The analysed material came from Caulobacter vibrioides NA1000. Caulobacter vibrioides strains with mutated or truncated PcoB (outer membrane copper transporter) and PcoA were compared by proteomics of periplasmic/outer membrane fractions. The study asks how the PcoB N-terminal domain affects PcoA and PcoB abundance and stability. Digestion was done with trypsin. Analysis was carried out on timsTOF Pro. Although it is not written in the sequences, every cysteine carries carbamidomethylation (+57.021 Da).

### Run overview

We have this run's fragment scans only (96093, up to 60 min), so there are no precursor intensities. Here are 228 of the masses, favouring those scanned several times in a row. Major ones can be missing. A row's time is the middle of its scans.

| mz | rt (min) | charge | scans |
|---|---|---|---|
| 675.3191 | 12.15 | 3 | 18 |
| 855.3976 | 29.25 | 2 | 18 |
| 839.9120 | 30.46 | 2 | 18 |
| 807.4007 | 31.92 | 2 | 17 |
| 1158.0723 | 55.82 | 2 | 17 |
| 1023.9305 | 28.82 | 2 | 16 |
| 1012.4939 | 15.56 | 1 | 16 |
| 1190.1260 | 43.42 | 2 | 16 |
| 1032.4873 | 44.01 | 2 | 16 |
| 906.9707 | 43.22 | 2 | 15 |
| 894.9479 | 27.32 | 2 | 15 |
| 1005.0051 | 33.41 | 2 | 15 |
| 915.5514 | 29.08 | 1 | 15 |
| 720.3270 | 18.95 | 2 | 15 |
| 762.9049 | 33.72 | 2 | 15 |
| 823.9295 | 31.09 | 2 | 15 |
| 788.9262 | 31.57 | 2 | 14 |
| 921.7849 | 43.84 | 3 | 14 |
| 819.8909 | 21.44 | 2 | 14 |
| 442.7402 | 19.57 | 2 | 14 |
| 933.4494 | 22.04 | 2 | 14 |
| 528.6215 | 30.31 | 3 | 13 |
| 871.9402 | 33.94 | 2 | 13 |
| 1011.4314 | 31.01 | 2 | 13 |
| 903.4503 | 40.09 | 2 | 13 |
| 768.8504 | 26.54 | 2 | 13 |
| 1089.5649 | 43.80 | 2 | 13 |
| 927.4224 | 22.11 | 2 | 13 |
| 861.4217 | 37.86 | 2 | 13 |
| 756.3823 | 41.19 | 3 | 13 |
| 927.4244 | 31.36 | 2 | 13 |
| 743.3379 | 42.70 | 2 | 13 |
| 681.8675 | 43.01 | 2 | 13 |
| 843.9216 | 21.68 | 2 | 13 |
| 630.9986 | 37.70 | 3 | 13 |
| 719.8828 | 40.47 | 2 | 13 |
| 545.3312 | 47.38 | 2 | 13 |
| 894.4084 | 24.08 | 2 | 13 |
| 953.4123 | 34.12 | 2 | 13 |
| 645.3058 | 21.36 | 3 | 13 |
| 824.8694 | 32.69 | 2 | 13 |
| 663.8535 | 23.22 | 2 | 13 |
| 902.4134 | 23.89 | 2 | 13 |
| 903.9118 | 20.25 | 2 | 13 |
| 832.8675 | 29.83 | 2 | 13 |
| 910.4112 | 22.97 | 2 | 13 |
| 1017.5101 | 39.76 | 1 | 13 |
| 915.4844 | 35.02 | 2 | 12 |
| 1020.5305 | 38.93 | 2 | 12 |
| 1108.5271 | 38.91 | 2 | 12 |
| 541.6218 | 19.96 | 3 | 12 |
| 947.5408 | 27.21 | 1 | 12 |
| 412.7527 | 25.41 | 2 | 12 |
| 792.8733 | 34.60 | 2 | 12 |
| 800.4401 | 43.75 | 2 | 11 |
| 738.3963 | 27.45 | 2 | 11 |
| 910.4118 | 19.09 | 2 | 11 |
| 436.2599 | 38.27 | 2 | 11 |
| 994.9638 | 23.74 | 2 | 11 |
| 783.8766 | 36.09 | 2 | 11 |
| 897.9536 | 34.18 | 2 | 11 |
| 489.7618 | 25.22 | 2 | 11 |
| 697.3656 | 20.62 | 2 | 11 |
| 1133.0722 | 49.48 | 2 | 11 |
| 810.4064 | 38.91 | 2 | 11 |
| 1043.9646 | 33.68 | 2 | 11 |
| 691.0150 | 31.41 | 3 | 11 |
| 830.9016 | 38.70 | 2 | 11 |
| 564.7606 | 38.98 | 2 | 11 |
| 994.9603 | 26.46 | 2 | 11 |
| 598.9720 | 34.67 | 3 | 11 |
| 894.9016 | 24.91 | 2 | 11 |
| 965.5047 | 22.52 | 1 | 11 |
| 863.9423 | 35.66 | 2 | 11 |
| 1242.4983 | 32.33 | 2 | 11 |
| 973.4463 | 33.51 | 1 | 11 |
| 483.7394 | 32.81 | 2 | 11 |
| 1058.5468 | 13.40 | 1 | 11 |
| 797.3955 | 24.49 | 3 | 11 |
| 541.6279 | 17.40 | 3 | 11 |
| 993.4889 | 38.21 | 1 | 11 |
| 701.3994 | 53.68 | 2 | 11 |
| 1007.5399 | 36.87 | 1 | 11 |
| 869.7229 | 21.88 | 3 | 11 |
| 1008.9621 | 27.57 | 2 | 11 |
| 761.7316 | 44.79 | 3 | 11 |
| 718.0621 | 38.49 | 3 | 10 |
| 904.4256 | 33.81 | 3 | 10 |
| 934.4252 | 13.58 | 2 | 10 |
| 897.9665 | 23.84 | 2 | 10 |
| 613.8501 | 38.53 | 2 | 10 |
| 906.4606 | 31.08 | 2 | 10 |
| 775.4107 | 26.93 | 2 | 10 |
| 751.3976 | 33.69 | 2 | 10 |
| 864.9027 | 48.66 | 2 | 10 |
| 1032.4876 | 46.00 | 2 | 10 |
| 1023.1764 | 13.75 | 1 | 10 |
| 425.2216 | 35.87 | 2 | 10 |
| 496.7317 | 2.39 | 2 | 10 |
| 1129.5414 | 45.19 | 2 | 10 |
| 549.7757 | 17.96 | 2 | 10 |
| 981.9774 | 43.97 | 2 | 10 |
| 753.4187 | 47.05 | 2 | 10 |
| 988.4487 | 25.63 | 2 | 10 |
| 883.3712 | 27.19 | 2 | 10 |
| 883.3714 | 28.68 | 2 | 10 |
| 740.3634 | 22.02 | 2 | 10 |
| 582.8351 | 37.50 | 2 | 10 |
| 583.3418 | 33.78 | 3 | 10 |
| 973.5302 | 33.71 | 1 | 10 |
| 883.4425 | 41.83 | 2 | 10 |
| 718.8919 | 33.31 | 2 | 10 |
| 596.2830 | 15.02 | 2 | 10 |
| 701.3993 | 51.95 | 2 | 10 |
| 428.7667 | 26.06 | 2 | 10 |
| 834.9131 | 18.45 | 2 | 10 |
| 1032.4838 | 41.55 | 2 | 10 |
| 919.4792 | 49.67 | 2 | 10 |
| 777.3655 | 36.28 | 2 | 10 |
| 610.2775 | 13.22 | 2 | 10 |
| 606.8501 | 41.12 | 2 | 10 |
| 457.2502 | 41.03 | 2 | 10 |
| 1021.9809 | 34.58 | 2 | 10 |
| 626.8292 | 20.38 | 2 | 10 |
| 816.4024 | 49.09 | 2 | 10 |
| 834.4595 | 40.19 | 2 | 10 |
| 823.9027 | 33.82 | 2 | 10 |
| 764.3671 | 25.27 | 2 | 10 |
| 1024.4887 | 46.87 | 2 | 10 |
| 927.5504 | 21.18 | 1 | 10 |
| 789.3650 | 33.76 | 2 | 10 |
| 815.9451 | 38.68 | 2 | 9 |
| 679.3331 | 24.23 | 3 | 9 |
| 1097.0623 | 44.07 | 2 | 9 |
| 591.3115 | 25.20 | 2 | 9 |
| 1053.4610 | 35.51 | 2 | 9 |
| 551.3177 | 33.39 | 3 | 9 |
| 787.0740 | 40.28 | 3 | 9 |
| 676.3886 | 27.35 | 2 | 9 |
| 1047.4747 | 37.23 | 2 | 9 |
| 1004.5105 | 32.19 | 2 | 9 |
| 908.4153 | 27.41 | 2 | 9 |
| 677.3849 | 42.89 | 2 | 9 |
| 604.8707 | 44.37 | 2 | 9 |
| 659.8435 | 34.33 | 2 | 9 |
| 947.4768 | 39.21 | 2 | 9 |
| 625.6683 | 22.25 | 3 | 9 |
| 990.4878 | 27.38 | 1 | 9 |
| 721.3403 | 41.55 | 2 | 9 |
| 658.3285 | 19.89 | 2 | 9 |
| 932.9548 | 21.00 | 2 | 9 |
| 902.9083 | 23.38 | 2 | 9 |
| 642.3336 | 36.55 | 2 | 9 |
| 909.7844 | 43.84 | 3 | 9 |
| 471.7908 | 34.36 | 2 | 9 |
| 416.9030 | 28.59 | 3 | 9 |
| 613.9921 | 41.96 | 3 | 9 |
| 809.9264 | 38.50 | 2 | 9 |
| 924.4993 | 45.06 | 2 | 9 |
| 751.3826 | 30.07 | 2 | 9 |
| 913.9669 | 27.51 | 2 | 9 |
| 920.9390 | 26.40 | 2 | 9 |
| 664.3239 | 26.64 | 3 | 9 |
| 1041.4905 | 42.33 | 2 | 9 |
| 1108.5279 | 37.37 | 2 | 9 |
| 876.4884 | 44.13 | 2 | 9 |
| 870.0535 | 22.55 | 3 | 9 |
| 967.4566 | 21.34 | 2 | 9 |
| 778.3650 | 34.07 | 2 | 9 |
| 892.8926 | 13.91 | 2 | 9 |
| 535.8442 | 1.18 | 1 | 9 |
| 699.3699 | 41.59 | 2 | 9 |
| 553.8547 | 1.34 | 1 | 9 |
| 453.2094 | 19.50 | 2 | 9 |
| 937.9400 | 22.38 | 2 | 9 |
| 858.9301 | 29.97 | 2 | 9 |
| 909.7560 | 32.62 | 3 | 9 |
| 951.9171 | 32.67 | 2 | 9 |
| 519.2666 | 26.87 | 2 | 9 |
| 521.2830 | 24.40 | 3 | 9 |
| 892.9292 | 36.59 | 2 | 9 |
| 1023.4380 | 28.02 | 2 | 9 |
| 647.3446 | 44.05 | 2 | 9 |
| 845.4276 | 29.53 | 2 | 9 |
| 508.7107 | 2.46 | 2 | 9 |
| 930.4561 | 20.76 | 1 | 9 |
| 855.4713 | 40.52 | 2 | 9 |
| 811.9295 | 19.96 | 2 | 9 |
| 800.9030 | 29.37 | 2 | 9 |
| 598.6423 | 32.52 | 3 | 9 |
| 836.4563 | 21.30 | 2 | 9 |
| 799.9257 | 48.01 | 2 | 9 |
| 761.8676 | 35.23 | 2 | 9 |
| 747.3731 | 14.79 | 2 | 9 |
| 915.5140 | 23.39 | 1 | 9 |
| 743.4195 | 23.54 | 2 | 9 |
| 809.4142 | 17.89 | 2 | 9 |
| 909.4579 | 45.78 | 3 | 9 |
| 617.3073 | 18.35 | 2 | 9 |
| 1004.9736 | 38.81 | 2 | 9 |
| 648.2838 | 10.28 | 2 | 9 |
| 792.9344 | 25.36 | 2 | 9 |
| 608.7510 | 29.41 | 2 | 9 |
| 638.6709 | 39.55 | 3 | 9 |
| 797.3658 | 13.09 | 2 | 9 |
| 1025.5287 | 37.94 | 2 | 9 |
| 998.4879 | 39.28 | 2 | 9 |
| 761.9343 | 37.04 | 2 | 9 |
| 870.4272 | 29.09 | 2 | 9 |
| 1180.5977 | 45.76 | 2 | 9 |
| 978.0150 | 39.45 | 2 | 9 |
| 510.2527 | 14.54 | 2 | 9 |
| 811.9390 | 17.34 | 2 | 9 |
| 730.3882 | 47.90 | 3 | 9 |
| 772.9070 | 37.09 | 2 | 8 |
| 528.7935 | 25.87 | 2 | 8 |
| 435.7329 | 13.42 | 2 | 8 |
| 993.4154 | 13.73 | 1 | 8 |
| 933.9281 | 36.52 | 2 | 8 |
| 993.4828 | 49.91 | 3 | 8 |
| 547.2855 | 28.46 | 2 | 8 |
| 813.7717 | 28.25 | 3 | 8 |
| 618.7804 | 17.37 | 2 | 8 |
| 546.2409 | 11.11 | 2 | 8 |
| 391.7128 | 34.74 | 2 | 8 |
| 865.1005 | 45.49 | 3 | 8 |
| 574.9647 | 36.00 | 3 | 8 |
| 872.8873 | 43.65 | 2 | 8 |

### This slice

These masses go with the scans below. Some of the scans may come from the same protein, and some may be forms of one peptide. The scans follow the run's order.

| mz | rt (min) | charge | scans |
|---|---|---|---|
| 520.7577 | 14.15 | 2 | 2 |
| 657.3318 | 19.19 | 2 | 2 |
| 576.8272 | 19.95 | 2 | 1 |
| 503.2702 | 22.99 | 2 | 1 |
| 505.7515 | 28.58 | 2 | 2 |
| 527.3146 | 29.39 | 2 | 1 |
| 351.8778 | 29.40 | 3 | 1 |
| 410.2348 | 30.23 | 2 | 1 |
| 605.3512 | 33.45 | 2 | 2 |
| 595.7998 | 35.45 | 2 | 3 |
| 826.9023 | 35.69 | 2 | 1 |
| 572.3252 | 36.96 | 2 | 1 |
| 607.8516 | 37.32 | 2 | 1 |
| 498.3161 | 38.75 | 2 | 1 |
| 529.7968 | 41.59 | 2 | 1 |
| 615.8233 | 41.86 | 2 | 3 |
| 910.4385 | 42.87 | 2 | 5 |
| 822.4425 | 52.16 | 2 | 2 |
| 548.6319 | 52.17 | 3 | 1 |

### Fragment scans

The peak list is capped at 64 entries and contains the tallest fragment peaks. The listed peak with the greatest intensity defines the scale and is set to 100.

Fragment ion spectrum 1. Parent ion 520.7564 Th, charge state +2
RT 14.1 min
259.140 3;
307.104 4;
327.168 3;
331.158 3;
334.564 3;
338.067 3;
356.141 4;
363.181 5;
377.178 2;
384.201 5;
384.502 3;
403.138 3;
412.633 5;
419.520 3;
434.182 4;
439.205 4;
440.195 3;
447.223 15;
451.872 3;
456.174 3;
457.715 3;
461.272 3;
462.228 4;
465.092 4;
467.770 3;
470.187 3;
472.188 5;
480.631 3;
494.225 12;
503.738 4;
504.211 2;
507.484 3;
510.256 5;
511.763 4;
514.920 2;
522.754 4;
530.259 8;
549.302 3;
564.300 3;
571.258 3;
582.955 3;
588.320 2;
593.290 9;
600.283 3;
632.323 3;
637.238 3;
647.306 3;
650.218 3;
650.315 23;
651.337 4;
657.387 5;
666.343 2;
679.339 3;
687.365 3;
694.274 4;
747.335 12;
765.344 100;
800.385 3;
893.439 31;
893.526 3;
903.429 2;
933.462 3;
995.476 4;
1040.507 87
Peak assignments: 363.18 y3; 494.23 y4; 593.29 y5; 650.32 y6; 765.34 y7; 893.44 y8; 447.22 y8^2; 259.14 b2-NH3; 530.26 b5-NH3; 331.16 b6-NH3^2; 747.34 b7-H2O; 1040.51 parent
Call: FKDGVMSEK (secure)

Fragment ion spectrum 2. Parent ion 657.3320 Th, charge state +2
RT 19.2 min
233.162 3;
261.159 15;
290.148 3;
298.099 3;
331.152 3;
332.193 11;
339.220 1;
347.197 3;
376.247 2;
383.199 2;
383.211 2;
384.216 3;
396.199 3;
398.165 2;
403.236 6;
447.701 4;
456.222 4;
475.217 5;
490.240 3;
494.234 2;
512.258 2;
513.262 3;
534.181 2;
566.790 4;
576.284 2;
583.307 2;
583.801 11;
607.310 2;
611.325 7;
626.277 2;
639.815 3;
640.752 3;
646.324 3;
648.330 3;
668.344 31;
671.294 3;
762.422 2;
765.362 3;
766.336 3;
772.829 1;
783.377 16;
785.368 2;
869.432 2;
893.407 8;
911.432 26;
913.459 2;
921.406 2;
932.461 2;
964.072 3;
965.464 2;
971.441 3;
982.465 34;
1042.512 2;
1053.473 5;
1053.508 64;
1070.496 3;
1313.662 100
Peak assignments: 383.21 y3; 512.26 y4; 611.33 y5; 668.34 y6; 783.38 y7; 911.43 y8; 456.22 y8^2; 982.47 y9; 1053.51 y10; 583.80 y11^2; 261.16 b2; 332.19 b3; 403.24 b4; 646.32 b6; 765.36 y7-H2O; 766.34 y7-NH3; 893.41 y8-H2O; 447.70 y8-NH3^2; 785.37 b8-NH3; 913.46 b9-H2O; 233.16 a2; 648.33 parent-H2O^2; 1313.66 parent
Call: FLAAQDGVEHAR (secure)

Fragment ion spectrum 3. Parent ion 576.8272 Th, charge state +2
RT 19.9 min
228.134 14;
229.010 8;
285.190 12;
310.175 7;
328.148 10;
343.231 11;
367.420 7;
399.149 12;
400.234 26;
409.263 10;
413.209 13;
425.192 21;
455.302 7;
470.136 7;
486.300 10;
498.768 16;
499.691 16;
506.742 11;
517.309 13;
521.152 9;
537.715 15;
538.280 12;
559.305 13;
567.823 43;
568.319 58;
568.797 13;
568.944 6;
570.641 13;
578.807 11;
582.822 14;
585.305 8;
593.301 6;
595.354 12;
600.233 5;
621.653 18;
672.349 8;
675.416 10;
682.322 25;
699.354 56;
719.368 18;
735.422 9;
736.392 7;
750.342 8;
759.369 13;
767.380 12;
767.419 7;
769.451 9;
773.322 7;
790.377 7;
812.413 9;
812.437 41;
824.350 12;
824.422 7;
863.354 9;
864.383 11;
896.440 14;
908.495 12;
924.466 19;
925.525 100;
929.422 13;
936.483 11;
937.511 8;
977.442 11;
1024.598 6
Peak assignments: 400.23 y3; 585.31 y5; 699.35 y6; 812.44 y7; 925.53 y8; 1024.60 y9; 228.13 b2; 682.32 y6-NH3; 908.50 y8-NH3; 735.42 b7-H2O; 736.39 b7-NH3; 567.82 parent-H2O^2; 568.32 parent-NH3^2
Call: QVLINNAPQR (secure)

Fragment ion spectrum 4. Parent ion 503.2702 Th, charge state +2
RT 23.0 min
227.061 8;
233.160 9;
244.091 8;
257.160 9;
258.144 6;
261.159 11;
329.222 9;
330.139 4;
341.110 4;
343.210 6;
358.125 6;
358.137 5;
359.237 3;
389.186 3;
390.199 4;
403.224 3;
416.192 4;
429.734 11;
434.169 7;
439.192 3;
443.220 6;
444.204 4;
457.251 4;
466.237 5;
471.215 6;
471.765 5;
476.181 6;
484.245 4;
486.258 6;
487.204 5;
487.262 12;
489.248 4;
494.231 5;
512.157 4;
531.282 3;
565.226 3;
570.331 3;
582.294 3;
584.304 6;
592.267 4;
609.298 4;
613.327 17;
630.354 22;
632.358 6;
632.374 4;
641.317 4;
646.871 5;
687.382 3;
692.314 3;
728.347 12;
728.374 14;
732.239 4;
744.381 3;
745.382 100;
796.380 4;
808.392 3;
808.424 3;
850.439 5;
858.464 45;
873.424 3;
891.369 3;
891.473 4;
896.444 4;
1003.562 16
Peak assignments: no assignments
Call: unassigned

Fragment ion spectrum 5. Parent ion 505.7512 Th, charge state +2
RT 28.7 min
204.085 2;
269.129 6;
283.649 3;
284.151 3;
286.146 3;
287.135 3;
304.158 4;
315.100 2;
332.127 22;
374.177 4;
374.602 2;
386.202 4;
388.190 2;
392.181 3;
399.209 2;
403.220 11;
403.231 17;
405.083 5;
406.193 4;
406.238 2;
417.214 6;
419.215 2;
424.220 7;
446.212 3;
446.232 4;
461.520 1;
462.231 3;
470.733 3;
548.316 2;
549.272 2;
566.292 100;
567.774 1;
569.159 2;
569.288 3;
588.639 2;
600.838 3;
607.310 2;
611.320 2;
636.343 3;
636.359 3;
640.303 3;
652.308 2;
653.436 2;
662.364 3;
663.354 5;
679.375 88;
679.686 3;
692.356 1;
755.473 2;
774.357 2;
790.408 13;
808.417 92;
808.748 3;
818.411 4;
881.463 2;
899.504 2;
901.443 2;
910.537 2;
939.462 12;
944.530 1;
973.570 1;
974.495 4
Peak assignments: 304.16 y2; 403.23 y3; 566.29 y4; 283.65 y4^2; 679.38 y5; 808.42 y6; 939.46 y7; 332.13 b3; 287.14 y2-NH3; 386.20 y3-NH3; 790.41 y6-H2O; 374.18 internal MEL; 392.18 internal YVE; 406.19 internal ELY
Call: AMELYVER (secure)

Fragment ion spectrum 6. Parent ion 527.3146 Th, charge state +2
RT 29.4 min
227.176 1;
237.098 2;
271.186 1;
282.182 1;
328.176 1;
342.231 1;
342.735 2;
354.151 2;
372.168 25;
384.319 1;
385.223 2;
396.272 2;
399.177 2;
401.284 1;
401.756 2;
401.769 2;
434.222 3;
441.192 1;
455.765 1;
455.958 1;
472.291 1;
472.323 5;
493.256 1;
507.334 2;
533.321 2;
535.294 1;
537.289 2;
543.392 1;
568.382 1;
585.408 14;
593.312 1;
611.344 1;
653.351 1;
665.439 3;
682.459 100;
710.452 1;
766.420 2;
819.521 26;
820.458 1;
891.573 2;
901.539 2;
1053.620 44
Peak assignments: 401.28 y3; 472.32 y4; 585.41 y5; 682.46 y6; 819.52 y7; 372.17 b3; 653.35 b6; 766.42 b7; 568.38 y5-NH3; 665.44 y6-NH3; 401.76 y7-NH3^2; 354.15 b3-H2O; 1053.62 parent; 227.18 internal LL; 282.18 internal PIA
Call: YAHPIALLR (secure)

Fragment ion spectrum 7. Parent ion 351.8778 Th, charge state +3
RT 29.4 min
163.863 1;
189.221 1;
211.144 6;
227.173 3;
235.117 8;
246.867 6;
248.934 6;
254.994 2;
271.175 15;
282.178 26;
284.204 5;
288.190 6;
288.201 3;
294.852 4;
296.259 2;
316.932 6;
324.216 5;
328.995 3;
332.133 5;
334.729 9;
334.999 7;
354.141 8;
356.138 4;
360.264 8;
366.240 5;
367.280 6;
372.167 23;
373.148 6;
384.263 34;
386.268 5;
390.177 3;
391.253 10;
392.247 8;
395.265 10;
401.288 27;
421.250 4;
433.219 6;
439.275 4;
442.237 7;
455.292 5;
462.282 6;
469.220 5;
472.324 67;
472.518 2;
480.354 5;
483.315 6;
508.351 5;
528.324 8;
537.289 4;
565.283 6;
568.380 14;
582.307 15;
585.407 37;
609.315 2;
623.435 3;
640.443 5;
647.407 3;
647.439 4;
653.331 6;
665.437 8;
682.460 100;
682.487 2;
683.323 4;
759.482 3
The same neutral mass as scan 6, in a different charge state and at about the same time. Recurring here: scan 6's b3, y3, y4, y5 and y6.
Peak assignments: 288.20 y2; 401.29 y3; 472.32 y4; 585.41 y5; 682.46 y6; 372.17 b3; 469.22 b4; 235.12 b4^2; 582.31 b5; 653.33 b6; 271.18 y2-NH3; 384.26 y3-NH3; 455.29 y4-NH3; 568.38 y5-NH3; 665.44 y6-NH3; 211.14 internal PI; 395.27 internal PIAL; 508.35 internal PIALL
Call: YAHPIALLR (secure)

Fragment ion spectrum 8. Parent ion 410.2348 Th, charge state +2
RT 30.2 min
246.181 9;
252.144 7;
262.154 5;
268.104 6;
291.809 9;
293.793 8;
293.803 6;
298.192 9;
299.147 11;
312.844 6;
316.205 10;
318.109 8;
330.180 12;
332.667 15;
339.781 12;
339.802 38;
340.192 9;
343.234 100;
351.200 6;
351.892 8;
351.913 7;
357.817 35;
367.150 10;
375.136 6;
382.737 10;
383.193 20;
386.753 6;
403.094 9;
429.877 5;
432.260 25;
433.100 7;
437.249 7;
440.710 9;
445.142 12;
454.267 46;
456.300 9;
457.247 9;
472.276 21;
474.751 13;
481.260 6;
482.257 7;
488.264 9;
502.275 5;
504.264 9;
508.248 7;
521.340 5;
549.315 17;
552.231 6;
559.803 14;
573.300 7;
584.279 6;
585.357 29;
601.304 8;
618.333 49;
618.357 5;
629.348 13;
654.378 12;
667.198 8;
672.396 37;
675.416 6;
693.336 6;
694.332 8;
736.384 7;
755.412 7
Peak assignments: 246.18 y2; 343.23 y3; 472.28 y4; 585.36 y5; 672.40 y6; 454.27 y4-H2O; 654.38 y6-H2O; 330.18 b3-H2O
Call: FSLEPVK (secure)

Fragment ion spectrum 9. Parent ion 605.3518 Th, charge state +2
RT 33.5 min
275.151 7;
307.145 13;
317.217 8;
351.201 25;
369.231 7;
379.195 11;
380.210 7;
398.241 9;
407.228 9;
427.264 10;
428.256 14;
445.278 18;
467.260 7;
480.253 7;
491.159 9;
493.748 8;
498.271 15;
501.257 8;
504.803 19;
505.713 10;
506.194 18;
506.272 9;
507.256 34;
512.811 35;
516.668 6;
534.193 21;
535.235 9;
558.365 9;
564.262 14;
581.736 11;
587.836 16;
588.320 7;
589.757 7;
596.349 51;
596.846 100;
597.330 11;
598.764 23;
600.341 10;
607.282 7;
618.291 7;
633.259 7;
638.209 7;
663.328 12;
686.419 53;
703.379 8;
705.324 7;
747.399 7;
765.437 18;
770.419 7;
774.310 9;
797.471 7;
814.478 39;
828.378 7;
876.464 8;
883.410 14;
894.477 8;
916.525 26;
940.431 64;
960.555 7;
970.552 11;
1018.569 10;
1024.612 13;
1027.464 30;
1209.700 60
Peak assignments: 317.22 y3; 445.28 y4; 558.37 y5; 686.42 y6; 814.48 y7; 1024.61 y9; 512.81 y9^2; 765.44 b7; 427.26 y4-H2O; 428.26 y4-NH3; 379.20 b4-NH3; 506.27 b5-H2O; 507.26 b5-NH3; 876.46 b8-NH3; 596.35 parent-H2O^2; 596.85 parent-NH3^2; 1209.70 parent; 467.26 internal PLQQ
Call: QGPLQQLQIGK (secure)

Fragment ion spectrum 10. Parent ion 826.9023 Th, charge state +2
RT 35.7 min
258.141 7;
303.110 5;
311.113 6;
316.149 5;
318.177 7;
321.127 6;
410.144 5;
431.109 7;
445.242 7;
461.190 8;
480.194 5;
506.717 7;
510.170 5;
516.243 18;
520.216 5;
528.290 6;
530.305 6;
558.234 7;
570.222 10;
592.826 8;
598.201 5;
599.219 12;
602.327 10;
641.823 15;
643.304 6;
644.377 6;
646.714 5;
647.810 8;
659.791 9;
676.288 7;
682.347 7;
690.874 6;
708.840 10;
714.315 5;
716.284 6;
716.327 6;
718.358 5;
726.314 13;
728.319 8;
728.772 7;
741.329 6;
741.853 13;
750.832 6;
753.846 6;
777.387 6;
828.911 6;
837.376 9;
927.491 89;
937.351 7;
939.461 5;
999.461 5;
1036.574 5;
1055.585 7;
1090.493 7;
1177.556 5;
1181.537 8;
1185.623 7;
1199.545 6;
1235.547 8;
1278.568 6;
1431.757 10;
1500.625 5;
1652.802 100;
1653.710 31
Peak assignments: no assignments
Call: no peptide assigned

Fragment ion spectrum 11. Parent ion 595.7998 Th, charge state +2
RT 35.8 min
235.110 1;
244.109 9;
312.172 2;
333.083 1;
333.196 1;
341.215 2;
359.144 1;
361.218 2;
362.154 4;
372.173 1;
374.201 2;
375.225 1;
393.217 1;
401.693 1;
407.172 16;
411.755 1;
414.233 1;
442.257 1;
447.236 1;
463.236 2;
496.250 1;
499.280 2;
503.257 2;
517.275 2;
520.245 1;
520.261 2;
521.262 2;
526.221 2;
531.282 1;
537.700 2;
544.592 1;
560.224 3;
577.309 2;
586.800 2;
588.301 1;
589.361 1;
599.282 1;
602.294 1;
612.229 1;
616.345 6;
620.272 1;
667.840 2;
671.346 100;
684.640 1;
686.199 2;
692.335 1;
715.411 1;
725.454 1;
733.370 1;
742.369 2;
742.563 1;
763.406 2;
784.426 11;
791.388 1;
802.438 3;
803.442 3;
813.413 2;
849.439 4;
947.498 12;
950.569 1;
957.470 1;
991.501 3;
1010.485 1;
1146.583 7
Peak assignments: 517.28 y5; 671.35 y7; 784.43 y8; 947.50 y9; 244.11 b2; 407.17 b3; 520.26 b4; 586.80 parent-H2O^2; 463.24 internal WYL
Call: GWYLPGGGVER (probable)

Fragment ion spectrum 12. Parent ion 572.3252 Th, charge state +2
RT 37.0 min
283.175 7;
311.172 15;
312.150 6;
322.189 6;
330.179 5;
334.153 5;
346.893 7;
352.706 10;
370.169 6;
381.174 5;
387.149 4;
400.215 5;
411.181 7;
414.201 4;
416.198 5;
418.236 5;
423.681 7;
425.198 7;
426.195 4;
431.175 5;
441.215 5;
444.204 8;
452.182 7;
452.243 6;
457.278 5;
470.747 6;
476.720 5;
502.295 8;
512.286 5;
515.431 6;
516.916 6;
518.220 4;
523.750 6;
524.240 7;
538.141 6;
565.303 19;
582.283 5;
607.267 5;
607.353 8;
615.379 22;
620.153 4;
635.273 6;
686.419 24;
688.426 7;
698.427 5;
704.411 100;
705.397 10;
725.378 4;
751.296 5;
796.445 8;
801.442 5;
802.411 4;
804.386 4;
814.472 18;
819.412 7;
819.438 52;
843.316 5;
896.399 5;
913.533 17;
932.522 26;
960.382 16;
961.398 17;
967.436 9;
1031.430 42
Peak assignments: 502.30 y4; 615.38 y5; 686.42 y6; 814.47 y7; 913.53 y8; 457.28 y8^2; 312.15 b3-H2O
Call: ETVQALDVLR (probable)

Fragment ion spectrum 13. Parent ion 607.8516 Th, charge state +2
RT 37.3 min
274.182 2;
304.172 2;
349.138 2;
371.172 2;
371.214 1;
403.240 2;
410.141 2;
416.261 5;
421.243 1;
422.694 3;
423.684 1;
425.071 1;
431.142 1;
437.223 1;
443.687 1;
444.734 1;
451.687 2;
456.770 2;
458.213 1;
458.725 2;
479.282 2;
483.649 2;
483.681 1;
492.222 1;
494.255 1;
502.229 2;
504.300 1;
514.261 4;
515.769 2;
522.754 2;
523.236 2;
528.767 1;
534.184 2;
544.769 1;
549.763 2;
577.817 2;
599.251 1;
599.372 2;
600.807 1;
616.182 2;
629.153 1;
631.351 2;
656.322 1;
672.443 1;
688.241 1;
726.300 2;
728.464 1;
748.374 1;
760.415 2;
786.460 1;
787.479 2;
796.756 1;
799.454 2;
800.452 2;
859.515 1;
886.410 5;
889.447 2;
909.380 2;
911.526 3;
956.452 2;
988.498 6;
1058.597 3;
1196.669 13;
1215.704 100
Peak assignments: 416.26 y4; 911.53 y9; 1058.60 y10; 304.17 b2; 799.45 b7; 456.77 b8^2; 514.26 y5-NH3
Call: RFPIAVDLGAR (uncertain)

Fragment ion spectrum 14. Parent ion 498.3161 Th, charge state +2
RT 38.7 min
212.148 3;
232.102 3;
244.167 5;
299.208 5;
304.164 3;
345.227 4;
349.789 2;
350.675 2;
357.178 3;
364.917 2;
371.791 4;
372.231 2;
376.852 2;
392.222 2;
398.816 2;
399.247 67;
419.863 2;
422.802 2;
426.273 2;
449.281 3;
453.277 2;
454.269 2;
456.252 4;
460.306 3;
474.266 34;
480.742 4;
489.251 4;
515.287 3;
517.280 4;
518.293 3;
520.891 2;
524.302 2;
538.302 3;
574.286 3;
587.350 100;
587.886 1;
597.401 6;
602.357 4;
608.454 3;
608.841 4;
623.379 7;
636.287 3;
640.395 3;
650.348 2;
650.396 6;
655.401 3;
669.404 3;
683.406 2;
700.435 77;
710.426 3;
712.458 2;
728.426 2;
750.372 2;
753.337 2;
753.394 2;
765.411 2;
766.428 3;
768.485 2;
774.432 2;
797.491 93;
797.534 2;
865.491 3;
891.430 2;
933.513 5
Peak assignments: 345.23 y3; 474.27 y4; 587.35 y5; 700.44 y6; 797.49 y7; 399.25 y7^2; 456.25 y4-H2O; 683.41 y6-NH3; 623.38 internal PLIEAV
Call: VVPLIEAVR (secure)

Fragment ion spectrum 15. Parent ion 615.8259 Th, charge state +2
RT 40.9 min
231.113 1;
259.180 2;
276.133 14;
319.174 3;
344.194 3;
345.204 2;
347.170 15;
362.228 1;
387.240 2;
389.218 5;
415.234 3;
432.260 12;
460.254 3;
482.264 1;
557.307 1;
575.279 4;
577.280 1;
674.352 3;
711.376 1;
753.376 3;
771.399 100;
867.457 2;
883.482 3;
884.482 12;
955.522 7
Peak assignments: 389.22 y3; 575.28 y5; 674.35 y6; 771.40 y7; 884.48 y8; 955.52 y9; 276.13 b3; 347.17 b4; 460.25 b5; 557.31 b6; 753.38 y7-H2O; 867.46 y8-NH3; 319.17 a4; 432.26 a5; 482.26 internal PVADV
Call: AGFALPVADVDR (secure)

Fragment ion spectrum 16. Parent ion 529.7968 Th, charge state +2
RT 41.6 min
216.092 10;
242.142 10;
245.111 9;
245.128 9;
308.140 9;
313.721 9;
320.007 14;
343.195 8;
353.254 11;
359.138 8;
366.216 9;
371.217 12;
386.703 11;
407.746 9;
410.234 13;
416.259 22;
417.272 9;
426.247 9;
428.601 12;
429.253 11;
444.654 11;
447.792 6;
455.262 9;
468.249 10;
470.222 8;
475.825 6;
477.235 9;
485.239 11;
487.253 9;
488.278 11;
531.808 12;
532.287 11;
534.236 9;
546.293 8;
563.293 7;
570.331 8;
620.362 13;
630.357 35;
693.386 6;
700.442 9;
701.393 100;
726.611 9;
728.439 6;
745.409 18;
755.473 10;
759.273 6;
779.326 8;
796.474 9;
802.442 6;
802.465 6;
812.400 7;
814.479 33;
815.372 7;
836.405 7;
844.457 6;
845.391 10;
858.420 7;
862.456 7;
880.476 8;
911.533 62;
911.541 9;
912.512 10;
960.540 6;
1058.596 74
Peak assignments: 416.26 y4; 630.36 y6; 701.39 y7; 814.48 y8; 407.75 y8^2; 911.53 y9; 245.13 b2; 429.25 b4; 796.47 y8-H2O; 1058.60 parent
Call: FPIAVDLGAR (probable)

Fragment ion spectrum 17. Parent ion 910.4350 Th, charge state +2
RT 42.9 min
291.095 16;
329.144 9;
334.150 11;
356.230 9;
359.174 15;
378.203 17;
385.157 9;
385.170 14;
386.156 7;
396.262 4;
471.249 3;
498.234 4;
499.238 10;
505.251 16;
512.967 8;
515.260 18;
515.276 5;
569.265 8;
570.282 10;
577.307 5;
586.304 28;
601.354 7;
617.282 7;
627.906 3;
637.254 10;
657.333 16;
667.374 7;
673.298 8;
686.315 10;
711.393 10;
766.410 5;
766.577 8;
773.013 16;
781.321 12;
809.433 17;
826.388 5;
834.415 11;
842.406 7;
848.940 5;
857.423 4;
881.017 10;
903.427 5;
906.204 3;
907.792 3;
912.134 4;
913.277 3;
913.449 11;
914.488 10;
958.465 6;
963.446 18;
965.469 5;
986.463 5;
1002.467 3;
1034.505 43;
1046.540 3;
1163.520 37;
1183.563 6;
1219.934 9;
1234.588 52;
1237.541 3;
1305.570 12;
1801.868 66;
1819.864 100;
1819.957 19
Peak assignments: 505.25 y5; 834.42 y8; 963.45 y9; 1034.51 y10; 1163.52 y11; 1234.59 y12; 515.26 b4; 586.30 b5; 657.33 b6; 857.42 b8; 986.46 b9; 385.16 b3-NH3; 498.23 b4-NH3; 569.27 b5-NH3; 1183.56 b11-NH3; 958.47 a9; 1819.86 parent
Call: QCLLAAEAELTDGAAMR (probable)

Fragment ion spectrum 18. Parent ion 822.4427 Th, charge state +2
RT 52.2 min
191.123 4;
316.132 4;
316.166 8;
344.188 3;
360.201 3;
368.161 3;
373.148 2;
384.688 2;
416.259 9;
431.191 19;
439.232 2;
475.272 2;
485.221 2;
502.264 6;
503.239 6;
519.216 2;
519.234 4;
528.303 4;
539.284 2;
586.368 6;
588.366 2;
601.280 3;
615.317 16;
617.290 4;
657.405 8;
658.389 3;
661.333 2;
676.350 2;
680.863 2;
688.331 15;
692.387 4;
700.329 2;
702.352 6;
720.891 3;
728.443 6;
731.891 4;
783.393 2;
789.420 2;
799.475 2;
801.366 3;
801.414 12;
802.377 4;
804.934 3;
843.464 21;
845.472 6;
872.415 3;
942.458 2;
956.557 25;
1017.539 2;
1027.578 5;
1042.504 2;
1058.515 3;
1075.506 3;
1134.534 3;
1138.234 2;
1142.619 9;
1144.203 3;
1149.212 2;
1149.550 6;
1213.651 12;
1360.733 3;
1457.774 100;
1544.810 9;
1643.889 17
Peak assignments: 416.26 y3; 586.37 y5; 657.41 y6; 728.44 y7; 843.46 y8; 956.56 y9; 1027.58 y10; 1142.62 y11; 1213.65 y12; 1360.73 y13; 680.86 y13^2; 1457.77 y14; 1544.81 y15; 502.26 b5; 617.29 b6; 688.33 b7; 801.41 b8; 1058.52 b11; 783.39 b8-H2O; 316.17 internal PFA; 431.19 internal PFAD; 615.32 internal PFADAI
Call: VSPFADAIDAAGLLQR (secure)

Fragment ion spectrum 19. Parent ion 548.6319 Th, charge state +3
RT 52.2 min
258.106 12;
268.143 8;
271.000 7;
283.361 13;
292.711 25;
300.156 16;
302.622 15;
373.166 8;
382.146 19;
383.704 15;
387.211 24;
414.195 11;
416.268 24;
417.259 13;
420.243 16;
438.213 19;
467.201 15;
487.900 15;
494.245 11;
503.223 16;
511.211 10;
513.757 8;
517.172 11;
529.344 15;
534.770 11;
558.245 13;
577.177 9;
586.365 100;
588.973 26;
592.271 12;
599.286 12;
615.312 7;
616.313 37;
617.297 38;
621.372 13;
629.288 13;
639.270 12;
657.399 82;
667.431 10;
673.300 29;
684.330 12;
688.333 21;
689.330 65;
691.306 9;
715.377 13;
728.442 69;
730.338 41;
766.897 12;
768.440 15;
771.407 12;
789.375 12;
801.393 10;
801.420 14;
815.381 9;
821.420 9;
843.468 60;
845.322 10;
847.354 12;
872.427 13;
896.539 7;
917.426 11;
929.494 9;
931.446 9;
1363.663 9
Same neutral mass as scan 18, at another charge and at about the same time. Shared peaks include scan 18's b6, b7, b8, y3, y5, y6, y7 and y8.
Peak assignments: 416.27 y3; 529.34 y4; 586.37 y5; 657.40 y6; 728.44 y7; 843.47 y8; 617.30 b6; 688.33 b7; 801.42 b8; 599.29 b6-H2O; 300.16 internal DAI; 615.31 internal PFADAI
Call: VSPFADAIDAAGLLQR (secure)

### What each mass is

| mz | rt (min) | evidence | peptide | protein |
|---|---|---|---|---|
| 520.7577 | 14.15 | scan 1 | FKDGVMSEK | Peptidoglycan binding domain/FecR protein (A0A0H3CEX3) |
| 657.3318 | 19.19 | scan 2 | FLAAQDGVEHAR | Dihydropteroate synthase (A0A0H3CCU6) |
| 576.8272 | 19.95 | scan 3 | QVLINNAPQR | Peptidoglycan binding domain/FecR protein (A0A0H3CEX3) |
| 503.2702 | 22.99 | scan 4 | unlabelled | - |
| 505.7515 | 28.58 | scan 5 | AMELYVER | bioC |
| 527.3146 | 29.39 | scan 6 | YAHPIALLR | bioC |
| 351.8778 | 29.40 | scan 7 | YAHPIALLR | bioC |
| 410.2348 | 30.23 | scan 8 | FSLEPVK | Peptidoglycan binding domain/FecR protein (A0A0H3CEX3) |
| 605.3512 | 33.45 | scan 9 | QGPLQQLQIGK | Peptidoglycan binding domain/FecR protein (A0A0H3CEX3) |
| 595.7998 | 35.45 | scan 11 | GWYLPGGGVER | Phosphohydrolase, MutT-nudix family (A0A0H3C5V5) |
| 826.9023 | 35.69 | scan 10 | unlabelled | - |
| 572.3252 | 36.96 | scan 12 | ETVQALDVLR | Dihydropteroate synthase (A0A0H3CCU6) |
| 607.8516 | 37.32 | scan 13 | RFPIAVDLGAR (only a guess) | bioC, if the peptide is right |
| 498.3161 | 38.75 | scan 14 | VVPLIEAVR | Dihydropteroate synthase (A0A0H3CCU6) |
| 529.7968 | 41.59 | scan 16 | FPIAVDLGAR | bioC |
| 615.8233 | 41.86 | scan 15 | AGFALPVADVDR | bioC |
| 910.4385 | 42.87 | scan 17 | QCLLAAEAELTDGAAMR | bioC |
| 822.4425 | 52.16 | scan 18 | VSPFADAIDAAGLLQR | bioC |
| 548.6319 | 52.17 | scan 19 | VSPFADAIDAAGLLQR | bioC |

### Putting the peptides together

- Scans 1, 3, 8 and 9: 4 peptides of Peptidoglycan binding domain/FecR protein (CCNA_03435, A0A0H3CEX3). These scans cover residues 167-176, 286-292 and 438-457 of its 457 residues.
- Scans 2, 12 and 14: 3 peptides of Dihydropteroate synthase (CCNA_03332, A0A0H3CCU6). These scans cover residues 26-37, 70-78 and 256-265 of its 274 residues.
- Scans 5, 6, 7, 15, 16, 17, 18 and 19: 6 peptides of Biotin synthesis protein bioC (bioC, A0A0H3C6I4). These scans cover residues 49-58, 157-201, 206-214 and 241-248 of its 303 residues. Scan 13 may belong here too.